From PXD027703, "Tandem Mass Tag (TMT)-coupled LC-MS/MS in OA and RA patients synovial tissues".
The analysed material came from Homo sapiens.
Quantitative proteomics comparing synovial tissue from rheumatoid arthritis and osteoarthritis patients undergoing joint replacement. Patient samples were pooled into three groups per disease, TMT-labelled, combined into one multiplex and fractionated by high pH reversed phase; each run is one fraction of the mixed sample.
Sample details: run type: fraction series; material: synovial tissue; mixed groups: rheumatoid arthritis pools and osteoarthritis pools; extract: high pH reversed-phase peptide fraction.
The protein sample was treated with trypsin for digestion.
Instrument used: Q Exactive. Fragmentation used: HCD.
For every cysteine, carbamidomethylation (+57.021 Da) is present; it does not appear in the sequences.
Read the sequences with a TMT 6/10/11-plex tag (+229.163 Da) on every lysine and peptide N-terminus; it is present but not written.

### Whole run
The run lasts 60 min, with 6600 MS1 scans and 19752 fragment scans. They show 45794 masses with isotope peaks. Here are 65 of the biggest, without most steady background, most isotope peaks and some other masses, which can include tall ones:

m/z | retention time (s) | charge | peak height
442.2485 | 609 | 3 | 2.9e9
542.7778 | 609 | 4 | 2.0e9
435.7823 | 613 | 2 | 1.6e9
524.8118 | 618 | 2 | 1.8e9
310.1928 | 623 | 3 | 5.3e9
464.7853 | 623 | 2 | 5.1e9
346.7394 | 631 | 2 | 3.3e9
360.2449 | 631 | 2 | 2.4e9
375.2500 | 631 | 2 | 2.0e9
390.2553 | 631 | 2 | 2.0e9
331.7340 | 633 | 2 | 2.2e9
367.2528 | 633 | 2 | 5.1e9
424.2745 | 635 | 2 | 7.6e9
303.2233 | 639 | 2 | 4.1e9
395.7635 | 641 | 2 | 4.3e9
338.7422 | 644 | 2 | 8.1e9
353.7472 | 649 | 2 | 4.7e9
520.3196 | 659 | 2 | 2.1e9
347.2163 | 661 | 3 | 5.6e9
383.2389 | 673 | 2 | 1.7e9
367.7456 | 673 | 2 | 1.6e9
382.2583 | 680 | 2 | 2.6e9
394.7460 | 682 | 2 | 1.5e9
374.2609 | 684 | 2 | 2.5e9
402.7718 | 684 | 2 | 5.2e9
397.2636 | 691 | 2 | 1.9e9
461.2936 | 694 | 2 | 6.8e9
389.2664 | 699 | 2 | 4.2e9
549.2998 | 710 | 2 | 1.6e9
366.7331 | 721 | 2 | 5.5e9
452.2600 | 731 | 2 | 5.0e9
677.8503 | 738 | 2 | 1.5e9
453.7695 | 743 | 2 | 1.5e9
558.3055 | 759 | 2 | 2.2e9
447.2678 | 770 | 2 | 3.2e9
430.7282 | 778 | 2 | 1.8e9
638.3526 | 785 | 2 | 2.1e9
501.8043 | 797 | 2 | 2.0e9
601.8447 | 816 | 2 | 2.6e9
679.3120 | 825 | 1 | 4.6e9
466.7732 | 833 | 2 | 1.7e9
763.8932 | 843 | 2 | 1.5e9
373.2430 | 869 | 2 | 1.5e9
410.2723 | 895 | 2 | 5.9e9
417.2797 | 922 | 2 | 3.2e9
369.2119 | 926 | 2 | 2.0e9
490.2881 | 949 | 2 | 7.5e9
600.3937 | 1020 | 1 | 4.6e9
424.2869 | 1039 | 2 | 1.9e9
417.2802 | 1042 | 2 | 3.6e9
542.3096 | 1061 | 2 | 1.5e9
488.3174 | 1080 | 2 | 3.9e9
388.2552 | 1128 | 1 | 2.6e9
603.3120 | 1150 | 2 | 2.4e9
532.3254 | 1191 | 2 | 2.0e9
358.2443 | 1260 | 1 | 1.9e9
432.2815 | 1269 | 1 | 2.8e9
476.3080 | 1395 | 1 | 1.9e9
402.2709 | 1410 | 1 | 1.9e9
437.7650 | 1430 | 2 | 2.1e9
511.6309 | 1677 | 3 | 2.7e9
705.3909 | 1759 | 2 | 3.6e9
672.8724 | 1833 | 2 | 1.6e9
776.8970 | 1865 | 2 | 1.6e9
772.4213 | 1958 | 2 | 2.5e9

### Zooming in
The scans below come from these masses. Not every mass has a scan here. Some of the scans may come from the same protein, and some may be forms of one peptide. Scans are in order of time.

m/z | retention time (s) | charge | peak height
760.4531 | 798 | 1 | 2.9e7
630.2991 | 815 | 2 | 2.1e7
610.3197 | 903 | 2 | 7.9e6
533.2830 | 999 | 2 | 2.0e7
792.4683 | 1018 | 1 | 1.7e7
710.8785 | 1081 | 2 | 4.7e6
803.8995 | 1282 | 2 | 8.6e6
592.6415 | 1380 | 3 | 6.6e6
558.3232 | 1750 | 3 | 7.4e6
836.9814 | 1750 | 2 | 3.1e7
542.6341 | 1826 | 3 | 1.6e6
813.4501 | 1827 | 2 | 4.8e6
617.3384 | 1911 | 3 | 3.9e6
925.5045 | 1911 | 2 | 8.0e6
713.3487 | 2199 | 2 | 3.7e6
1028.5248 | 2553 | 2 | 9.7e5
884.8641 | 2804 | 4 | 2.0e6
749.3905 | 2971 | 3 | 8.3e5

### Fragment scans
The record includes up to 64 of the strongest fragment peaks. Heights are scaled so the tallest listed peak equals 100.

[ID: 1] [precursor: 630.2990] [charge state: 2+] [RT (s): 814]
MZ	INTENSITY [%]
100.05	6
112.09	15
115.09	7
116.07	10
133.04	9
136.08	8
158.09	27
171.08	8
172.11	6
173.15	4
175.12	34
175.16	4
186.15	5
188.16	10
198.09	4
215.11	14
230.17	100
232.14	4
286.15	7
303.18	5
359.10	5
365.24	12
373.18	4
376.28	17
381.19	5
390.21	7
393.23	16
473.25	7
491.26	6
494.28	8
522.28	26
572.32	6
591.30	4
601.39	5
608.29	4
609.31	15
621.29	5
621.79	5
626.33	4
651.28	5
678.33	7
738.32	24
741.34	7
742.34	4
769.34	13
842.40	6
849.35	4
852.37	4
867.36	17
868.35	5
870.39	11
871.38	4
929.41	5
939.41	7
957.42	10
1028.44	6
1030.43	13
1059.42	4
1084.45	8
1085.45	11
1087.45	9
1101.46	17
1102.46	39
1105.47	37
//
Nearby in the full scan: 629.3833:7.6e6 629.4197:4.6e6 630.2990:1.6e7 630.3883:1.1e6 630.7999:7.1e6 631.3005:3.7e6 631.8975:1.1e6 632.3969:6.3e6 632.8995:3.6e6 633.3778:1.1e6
Peak assignments: 230.17: cleaved tag | 175.12: y_1 | 158.09: y_1-NH3 | 522.28: b_2 | 738.32: y_7 | 867.36: y_8 | 393.23: b_1 | 609.31: b_3 | 112.09: imm R-NH3 | 215.11: y_2-NH3 | 769.34: b_4 | 365.24: a_1 | 870.39: b_5 | 957.42: b_6 | 133.04: imm C(cam) | 136.08: imm Y | 494.28: a_2 | 741.34: a_4 | 473.25: y_5-H2O | 390.21: y_4 | 286.15: y_3-NH3 | 939.41: b_6-H2O | 842.40: a_5 | 491.26: y_5 | 303.18: y_3 | 621.79: precursor-NH3^2 | 651.28: y_6 | 621.29: precursor-H2O^2 | 852.37: b_5-H2O | 849.35: y_8-H2O | 373.18: y_4-NH3 | 591.30: b_3-H2O | 232.14: y_2
Candidates, best first:
  YESCTSAGR [very strong]

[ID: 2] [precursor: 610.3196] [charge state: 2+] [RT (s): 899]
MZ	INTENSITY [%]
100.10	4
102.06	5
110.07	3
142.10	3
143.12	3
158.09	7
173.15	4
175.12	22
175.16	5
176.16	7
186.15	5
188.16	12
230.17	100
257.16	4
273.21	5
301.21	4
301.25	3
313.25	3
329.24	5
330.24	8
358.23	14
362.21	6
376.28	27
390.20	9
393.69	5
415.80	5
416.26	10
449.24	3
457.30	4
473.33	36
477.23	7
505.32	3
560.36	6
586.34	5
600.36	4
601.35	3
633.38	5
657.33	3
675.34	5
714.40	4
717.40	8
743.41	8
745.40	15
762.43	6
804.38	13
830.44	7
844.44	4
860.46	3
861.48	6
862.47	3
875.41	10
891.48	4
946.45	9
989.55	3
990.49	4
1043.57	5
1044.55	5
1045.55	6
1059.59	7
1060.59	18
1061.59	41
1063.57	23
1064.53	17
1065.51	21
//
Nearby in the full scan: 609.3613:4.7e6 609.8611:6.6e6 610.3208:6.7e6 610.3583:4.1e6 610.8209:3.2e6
Peak assignments: 230.17: cleaved tag | 175.12: y_1 | 804.38: b_5 | 875.41: b_6 | 416.26: y_4 | 390.20: b_1 | 946.45: b_7 | 743.41: y_7 | 477.23: b_2 | 830.44: y_8 | 158.09: y_1-NH3 | 362.21: a_1 | 102.06: imm E | 675.34: b_4 | 257.16: y_2-NH3 | 657.33: b_4-H2O
Candidates, best first:
  CSPTEAAVR [very strong]

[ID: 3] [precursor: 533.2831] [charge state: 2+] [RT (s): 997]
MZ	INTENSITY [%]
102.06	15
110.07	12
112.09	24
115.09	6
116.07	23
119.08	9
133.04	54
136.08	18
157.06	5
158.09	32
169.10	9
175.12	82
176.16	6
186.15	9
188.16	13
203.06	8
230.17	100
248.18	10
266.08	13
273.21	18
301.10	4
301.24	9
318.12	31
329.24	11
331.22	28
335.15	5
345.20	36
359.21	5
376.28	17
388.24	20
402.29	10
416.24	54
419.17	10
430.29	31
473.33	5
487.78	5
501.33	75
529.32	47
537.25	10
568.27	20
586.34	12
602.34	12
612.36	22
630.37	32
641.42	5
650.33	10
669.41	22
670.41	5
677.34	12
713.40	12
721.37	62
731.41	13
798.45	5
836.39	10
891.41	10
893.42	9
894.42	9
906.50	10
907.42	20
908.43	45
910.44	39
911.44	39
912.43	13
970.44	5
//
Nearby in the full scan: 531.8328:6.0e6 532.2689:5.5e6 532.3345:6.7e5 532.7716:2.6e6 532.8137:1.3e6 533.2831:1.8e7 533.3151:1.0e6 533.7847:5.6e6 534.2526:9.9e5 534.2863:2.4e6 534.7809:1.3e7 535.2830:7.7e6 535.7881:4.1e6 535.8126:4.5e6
Peak assignments: 230.17: cleaved tag | 175.12: y_1 | 501.33: a_3 | 721.37: y_6 | 133.04: imm C(cam) | 416.24: b_2 | 529.32: b_3 | 345.20: b_1 | 630.37: b_4 | 158.09: y_1-NH3 | 318.12: y_2-NH3 | 112.09: imm R-NH3 | 612.36: b_4-H2O | 388.24: a_2 | 731.41: b_5 | 713.40: b_5-H2O | 650.33: y_5 | 537.25: y_4 | 419.17: y_3-NH3 | 335.15: y_2
Candidates, best first:
  DALTTCR [very strong]

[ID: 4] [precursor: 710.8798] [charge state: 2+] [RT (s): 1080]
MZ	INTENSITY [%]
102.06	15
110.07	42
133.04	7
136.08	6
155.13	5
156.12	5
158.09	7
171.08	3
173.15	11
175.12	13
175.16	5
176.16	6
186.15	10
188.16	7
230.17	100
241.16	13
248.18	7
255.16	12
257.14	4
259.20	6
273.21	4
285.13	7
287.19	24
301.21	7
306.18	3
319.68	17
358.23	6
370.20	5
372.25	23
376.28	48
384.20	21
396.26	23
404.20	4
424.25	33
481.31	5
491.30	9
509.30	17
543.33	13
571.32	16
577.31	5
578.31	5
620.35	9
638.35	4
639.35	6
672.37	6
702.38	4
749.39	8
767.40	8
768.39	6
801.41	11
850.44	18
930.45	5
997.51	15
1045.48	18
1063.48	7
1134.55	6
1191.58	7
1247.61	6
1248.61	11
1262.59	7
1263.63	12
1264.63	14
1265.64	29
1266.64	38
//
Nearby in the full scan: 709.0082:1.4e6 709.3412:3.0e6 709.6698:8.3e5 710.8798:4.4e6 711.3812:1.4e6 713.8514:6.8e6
Peak assignments: 230.17: cleaved tag | 376.28: y_1 | 110.07: imm H | 424.25: b_2 | 287.19: b_1 | 396.26: a_2 | 1045.48: b_7 | 850.44: y_5 | 571.32: b_3 | 997.51: y_6 | 102.06: imm E | 543.33: a_3 | 801.41: b_5 | 620.35: y_3 | 491.30: y_2 | 749.39: y_4 | 672.37: b_4 | 259.20: a_1 | 930.45: b_6
Candidates, best first:
  GHFTEEDK [very strong]

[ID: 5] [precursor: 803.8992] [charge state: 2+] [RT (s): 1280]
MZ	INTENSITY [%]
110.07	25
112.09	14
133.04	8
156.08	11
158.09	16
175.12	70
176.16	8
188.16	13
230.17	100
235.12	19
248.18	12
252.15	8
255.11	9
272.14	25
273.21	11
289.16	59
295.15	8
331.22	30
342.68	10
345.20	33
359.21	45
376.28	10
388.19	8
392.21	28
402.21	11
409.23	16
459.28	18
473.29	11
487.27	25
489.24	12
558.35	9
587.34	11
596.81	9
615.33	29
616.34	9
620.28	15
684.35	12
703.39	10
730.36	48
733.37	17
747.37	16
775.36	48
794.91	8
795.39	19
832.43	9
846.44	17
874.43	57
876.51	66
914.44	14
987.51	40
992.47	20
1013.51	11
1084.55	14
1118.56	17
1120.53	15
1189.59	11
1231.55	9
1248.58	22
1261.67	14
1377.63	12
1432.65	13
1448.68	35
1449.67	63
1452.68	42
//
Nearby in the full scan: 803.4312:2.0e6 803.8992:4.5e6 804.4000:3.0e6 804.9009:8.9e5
Peak assignments: 230.17: cleaved tag | 175.12: y_1 | 289.16: y_2 | 874.43: b_5 | 775.36: b_4 | 359.21: b_1 | 987.51: b_6 | 331.22: a_1 | 615.33: b_3 | 487.27: b_2 | 272.14: y_2-NH3 | 1248.58: y_10 | 992.47: y_8 | 795.39: precursor-NH3^2 | 459.28: a_2 | 1118.56: b_7 | 733.37: y_6 | 846.44: a_5 | 747.37: a_4 | 158.09: y_1-NH3 | 1120.53: y_9 | 620.28: y_5 | 112.09: imm R-NH3 | 489.24: y_4 | 587.34: a_3 | 1189.59: b_8 | 832.43: y_7 | 1231.55: y_10-NH3 | 133.04: imm C(cam)
Candidates, best first:
  EQQCVIMAENR [very strong]

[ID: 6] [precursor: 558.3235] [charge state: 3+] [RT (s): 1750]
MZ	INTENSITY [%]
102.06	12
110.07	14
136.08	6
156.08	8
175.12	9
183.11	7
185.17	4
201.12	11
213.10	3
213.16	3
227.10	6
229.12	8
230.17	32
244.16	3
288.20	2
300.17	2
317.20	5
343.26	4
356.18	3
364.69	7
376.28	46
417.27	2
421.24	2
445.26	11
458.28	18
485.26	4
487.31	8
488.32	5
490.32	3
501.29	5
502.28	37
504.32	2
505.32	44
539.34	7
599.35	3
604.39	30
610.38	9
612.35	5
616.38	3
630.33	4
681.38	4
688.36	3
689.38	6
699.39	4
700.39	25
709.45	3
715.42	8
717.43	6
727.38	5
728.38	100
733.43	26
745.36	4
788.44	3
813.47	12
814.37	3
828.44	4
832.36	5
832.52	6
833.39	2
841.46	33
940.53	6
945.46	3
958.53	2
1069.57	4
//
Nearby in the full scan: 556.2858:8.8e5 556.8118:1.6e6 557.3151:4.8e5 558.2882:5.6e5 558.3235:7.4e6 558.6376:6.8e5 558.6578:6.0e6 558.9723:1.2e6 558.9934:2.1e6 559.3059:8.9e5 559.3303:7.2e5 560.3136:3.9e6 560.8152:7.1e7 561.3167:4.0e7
Peak assignments: 728.38: b_5 | 376.28: y_1 | 505.32: y_2 | 502.28: b_3 | 841.46: b_6 | 230.17: cleaved tag | 604.39: y_3 | 733.43: y_4 | 700.39: a_5 | 813.47: a_6 | 102.06: imm E | 201.12: VE-CO internal | 445.26: b_2 | 715.42: y_4-H2O | 487.31: y_2-H2O | 229.12: VE internal | 227.10: PE internal | 940.53: b_7 | 317.20: b_1 | 485.26: b_3-NH3 | 185.17: IV-CO internal | 1069.57: b_8 | 244.16: y_2-H2O^2 | 213.16: IV internal | 417.27: a_2
Candidates, best first:
  SQGPEIVEVEK [very strong]

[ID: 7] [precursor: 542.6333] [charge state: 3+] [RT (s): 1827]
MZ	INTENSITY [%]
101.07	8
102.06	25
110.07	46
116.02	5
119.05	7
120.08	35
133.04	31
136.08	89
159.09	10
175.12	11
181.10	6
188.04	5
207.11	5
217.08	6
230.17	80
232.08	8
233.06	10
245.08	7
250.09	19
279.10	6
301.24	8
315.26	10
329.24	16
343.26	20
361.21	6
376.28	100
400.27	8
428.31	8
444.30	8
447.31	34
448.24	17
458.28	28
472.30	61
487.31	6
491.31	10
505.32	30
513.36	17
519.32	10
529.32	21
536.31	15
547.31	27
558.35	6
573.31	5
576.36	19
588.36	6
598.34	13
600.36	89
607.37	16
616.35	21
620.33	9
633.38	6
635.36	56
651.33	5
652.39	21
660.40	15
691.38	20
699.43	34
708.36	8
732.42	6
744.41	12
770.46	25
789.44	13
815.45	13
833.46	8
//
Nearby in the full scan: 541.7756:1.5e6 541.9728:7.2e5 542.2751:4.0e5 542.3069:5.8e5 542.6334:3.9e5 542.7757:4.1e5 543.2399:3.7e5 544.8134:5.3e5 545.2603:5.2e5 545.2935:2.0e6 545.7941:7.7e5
Peak assignments: 376.28: y_1 | 230.17: cleaved tag | 635.36: y_3-NH3 | 120.08: imm F | 505.32: y_2 | 458.28: b_2 | 102.06: imm E | 652.39: y_3 | 616.35: b_4 | 529.32: b_3 | 343.26: b_1 | 598.34: b_4-H2O | 744.41: b_5 | 315.26: a_1 | 101.07: imm Q | 588.36: a_4 | 487.31: y_2-H2O
Candidates, best first:
  IDASQTEFEK [very strong]
Likely interfering peptide: MSVIEEGDCK, charge 3, m/z 542.62; its peaks: 448.24: b_2 | 536.31: y_2 | 547.31: b_3 | 651.33: y_3 | 660.40: b_4 | 708.36: y_4 | 789.44: b_5

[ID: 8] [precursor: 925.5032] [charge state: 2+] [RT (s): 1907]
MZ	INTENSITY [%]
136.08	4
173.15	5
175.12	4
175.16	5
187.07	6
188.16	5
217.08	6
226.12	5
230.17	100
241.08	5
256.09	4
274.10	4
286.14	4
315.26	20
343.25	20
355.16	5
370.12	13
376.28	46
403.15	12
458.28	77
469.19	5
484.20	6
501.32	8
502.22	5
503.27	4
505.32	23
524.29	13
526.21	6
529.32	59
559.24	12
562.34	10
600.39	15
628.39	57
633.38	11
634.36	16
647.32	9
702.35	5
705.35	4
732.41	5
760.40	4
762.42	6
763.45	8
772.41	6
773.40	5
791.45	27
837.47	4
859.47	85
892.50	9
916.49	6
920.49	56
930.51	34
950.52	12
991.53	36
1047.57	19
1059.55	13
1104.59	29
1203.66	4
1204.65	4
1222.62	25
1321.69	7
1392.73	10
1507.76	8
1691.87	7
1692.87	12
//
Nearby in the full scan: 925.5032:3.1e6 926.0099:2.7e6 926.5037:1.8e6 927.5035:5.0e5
Peak assignments: 230.17: cleaved tag | 859.47: y_5 | 458.28: b_2 | 529.32: b_3 | 628.39: b_4 | 920.49: b_6 | 376.28: y_1 | 991.53: b_7 | 930.51: y_6 | 791.45: b_5 | 1222.62: y_8 | 505.32: y_2 | 343.25: b_1 | 315.26: a_1 | 634.36: y_3 | 600.39: a_4 | 1059.55: y_7 | 1392.73: y_10 | 892.50: a_6 | 501.32: a_3 | 1507.76: y_11 | 763.45: a_5 | 1321.69: y_9 | 916.49: precursor-H2O^2 | 762.42: y_4 | 187.07: DA internal | 484.20: PQEE internal | 355.16: PQE internal | 226.12: PQ internal | 136.08: imm Y | 286.14: DAV internal
Candidates, best first:
  IDAVYEAPQEEK [very strong]

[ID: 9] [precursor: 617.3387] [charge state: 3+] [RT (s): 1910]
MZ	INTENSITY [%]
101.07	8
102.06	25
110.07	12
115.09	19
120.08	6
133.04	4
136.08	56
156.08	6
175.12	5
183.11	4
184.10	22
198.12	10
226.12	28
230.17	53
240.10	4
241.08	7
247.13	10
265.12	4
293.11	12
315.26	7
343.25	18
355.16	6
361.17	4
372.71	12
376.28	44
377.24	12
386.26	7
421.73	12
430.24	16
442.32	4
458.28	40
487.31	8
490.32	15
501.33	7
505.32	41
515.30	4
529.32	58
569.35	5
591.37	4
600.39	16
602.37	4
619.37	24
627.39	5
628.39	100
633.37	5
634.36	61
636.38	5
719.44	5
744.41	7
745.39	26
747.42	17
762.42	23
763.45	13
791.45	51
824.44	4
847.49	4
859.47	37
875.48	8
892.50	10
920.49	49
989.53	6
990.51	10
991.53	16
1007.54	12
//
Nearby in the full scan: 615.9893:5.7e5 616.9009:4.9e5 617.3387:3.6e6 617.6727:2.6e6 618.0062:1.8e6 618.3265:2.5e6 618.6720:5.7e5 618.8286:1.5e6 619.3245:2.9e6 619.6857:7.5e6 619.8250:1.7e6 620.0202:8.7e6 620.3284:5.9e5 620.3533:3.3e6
Same neutral mass as scan 8, at another charge and at about the same time. Shared peaks include that scan's b_5, b_6, b_7, y_1, y_2, y_3, y_4 and y_5.
Peak assignments: 628.39: b_4 | 634.36: y_3 | 529.32: b_3 | 136.08: imm Y | 230.17: cleaved tag | 791.45: b_5 | 920.49: b_6 | 376.28: y_1 | 505.32: y_2 | 458.28: b_2 | 859.47: y_5 | 226.12: PQ internal | 745.39: y_4-NH3 | 102.06: imm E | 762.42: y_4 | 343.25: b_1 | 430.24: y_5^2 | 600.39: a_4 | 991.53: b_7 | 421.73: y_5-NH3^2 | 372.71: y_4-H2O^2 | 293.11: YE internal | 892.50: a_6 | 198.12: PQ-CO internal | 101.07: imm Q | 487.31: y_2-H2O | 315.26: a_1 | 744.41: y_4-H2O | 501.33: a_3 | 265.12: YE-CO internal
Candidates, best first:
  IDAVYEAPQEEK [very strong]

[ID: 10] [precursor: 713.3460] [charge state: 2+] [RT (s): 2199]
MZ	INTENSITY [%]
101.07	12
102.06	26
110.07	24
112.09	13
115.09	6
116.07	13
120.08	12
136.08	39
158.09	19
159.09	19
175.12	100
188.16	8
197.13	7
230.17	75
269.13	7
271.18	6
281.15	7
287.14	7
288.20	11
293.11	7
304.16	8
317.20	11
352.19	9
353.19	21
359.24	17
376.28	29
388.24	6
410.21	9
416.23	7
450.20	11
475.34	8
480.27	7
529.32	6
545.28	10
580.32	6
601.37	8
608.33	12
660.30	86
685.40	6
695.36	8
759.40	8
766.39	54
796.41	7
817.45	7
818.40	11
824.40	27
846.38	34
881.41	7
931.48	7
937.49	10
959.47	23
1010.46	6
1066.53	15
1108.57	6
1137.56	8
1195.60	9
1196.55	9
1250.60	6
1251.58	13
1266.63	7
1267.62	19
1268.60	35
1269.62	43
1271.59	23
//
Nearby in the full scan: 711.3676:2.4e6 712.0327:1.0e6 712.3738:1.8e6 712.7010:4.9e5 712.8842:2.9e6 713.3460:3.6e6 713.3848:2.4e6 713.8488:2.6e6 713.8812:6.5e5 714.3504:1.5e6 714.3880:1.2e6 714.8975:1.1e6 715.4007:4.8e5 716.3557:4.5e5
Peak assignments: 175.12: y_1 | 660.30: b_4 | 230.17: cleaved tag | 766.39: y_5 | 136.08: imm Y | 846.38: b_5 | 102.06: imm E | 959.47: b_6 | 159.09: imm W | 158.09: y_1-NH3 | 112.09: imm R-NH3 | 1251.58: b_8 | 450.20: y_3-NH3 | 545.28: b_3 | 304.16: y_2 | 416.23: b_2 | 881.41: y_6 | 293.11: YE internal | 287.14: y_2-NH3 | 931.48: a_6 | 1010.46: y_7 | 580.32: y_4 | 388.24: a_2
Candidates, best first:
  GEEDWLYER [very strong]

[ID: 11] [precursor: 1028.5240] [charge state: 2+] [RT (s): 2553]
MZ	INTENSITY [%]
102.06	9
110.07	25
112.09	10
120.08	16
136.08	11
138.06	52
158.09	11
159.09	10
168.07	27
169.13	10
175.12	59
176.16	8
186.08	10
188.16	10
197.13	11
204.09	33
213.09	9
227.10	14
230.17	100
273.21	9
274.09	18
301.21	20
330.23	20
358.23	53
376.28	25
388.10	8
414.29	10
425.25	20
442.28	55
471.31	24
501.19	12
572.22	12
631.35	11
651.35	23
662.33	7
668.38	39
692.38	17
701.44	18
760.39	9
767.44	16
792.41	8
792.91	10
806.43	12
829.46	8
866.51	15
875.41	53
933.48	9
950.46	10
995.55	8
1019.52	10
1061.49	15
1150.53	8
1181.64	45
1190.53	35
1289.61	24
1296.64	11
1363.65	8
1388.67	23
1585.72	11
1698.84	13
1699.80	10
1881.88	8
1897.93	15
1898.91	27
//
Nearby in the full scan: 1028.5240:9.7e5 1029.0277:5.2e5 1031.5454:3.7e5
Peak assignments: 230.17: cleaved tag | 175.12: y_1 | 442.28: y_4 | 358.23: b_1 | 875.41: b_5 | 1181.64: y_10 | 668.38: y_6 | 1190.53: b_7 | 1289.61: b_8 | 471.31: b_2 | 1388.67: b_9 | 651.35: y_6-NH3 | 330.23: a_1 | 425.25: y_4-NH3 | 767.44: y_7 | 1061.49: b_6 | 866.51: y_8 | 227.10: PE internal | 1585.72: y_13 | 158.09: y_1-NH3 | 197.13: VP internal | 631.35: b_3 | 112.09: imm R-NH3 | 169.13: VP-CO internal | 159.09: imm W | 1019.52: precursor-H2O^2 | 102.06: imm E | 760.39: b_4 | 995.55: y_9
Candidates, best first:
  QLCEDWEVVPEPVAR [very strong]

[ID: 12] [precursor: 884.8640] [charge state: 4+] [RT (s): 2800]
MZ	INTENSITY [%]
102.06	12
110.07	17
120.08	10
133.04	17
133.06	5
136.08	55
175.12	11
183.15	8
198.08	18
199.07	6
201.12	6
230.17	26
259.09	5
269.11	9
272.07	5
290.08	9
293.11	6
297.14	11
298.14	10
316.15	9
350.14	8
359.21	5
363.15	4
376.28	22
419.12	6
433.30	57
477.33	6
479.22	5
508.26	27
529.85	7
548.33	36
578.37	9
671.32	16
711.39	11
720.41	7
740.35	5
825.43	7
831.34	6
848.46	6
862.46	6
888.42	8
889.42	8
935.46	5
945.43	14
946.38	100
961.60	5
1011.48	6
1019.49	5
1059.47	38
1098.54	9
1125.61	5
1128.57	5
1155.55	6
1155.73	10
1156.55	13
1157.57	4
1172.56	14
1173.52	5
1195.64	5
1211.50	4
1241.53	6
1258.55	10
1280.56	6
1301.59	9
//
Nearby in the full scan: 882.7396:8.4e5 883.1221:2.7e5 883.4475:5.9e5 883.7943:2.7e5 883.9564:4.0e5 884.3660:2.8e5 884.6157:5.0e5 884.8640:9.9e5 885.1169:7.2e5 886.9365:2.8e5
Peak assignments: 946.38: b_5 | 433.30: y_2 | 136.08: imm Y | 1059.47: b_6 | 548.33: y_3 | 508.26: b_2 | 230.17: cleaved tag | 376.28: y_1 | 133.04: imm C(cam) | 110.07: imm H | 671.32: b_3 | 1172.56: b_7 | 102.06: imm E | 711.39: y_4 | 1258.55: y_9 | 290.08: EC internal | 1301.59: b_8 | 825.43: y_5 | 1241.53: y_9-NH3 | 419.12: ECE internal | 259.09: EE internal | 272.07: EC-H2O internal
Candidates, best first:
  YDYCDILECEEECMHCSGENYDGK selected as M+2 [very strong]

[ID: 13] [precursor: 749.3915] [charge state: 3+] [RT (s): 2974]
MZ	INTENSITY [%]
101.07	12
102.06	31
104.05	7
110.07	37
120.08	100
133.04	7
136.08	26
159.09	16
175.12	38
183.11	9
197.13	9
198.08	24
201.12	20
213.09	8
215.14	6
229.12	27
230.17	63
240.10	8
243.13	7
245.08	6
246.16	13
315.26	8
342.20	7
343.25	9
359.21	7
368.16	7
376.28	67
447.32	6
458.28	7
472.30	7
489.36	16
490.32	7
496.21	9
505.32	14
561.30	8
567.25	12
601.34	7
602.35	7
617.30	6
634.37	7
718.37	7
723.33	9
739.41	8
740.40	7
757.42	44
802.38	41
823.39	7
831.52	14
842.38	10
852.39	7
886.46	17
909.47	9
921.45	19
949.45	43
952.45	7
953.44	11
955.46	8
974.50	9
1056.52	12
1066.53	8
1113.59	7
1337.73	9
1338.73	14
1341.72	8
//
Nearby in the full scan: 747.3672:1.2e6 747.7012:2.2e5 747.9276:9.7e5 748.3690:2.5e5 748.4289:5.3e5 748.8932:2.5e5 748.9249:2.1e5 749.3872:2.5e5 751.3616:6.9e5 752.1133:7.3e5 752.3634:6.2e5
Peak assignments: 120.08: imm F | 230.17: cleaved tag | 757.42: y_7 | 949.45: b_7 | 802.38: b_6 | 175.12: y_1 | 102.06: imm E | 921.45: a_7 | 886.46: y_8 | 561.30: y_5 | 739.41: y_7-H2O | 359.21: b_1 | 1113.59: y_10 | 617.30: b_3
Candidates, best first:
  EEEAGGFIANLEPVSLADR [very strong]

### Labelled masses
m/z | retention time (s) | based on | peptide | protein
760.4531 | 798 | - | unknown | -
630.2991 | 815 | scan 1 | YESCTSAGR | MMP2
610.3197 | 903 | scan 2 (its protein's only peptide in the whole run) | CSPTEAAVR | HAPLN1 (rests on one peptide)
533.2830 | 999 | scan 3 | DALTTCR | MRC1
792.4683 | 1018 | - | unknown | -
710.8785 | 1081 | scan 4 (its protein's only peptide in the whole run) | GHFTEEDK | HBG2 (or a close relative) (rests on one peptide)
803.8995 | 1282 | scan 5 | EQQCVIMAENR | PLG (or a close relative)
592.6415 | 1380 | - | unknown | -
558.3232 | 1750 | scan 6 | SQGPEIVEVEK | MRC1
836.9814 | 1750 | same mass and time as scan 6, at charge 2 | SQGPEIVEVEK | MRC1
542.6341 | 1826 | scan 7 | IDASQTEFEK | SEC31A
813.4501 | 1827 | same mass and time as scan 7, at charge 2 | IDASQTEFEK | SEC31A
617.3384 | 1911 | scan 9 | IDAVYEAPQEEK | MMP2
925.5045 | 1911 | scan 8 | IDAVYEAPQEEK | MMP2
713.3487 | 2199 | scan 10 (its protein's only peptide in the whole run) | GEEDWLYER | PNPO (rests on one peptide)
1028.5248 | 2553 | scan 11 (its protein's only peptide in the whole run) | QLCEDWEVVPEPVAR | DCK (rests on one peptide)
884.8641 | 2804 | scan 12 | YDYCDILECEEECMHCSGENYDGK selected as M+2 | PLG
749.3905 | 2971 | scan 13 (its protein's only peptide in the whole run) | EEEAGGFIANLEPVSLADR | EXOSC2 (rests on one peptide)

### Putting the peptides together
- Scans 1, 8 and 9: 2 peptides of 72 kDa type IV collagenase (MMP2, P08253). These scans cover residues 360-368 and 520-531 of its 660 residues.
- Scans 3 and 6: 2 peptides of Macrophage mannose receptor 1 (MRC1, P22897). These scans cover residues 386-392 and 492-502 of its 1456 residues.
- Scans 5 and 12: 2 peptides of Plasminogen (PLG, P00747). These scans cover residues 70-80 and 173-196 of its 810 residues. 1 of the peptides could also come from a close relative.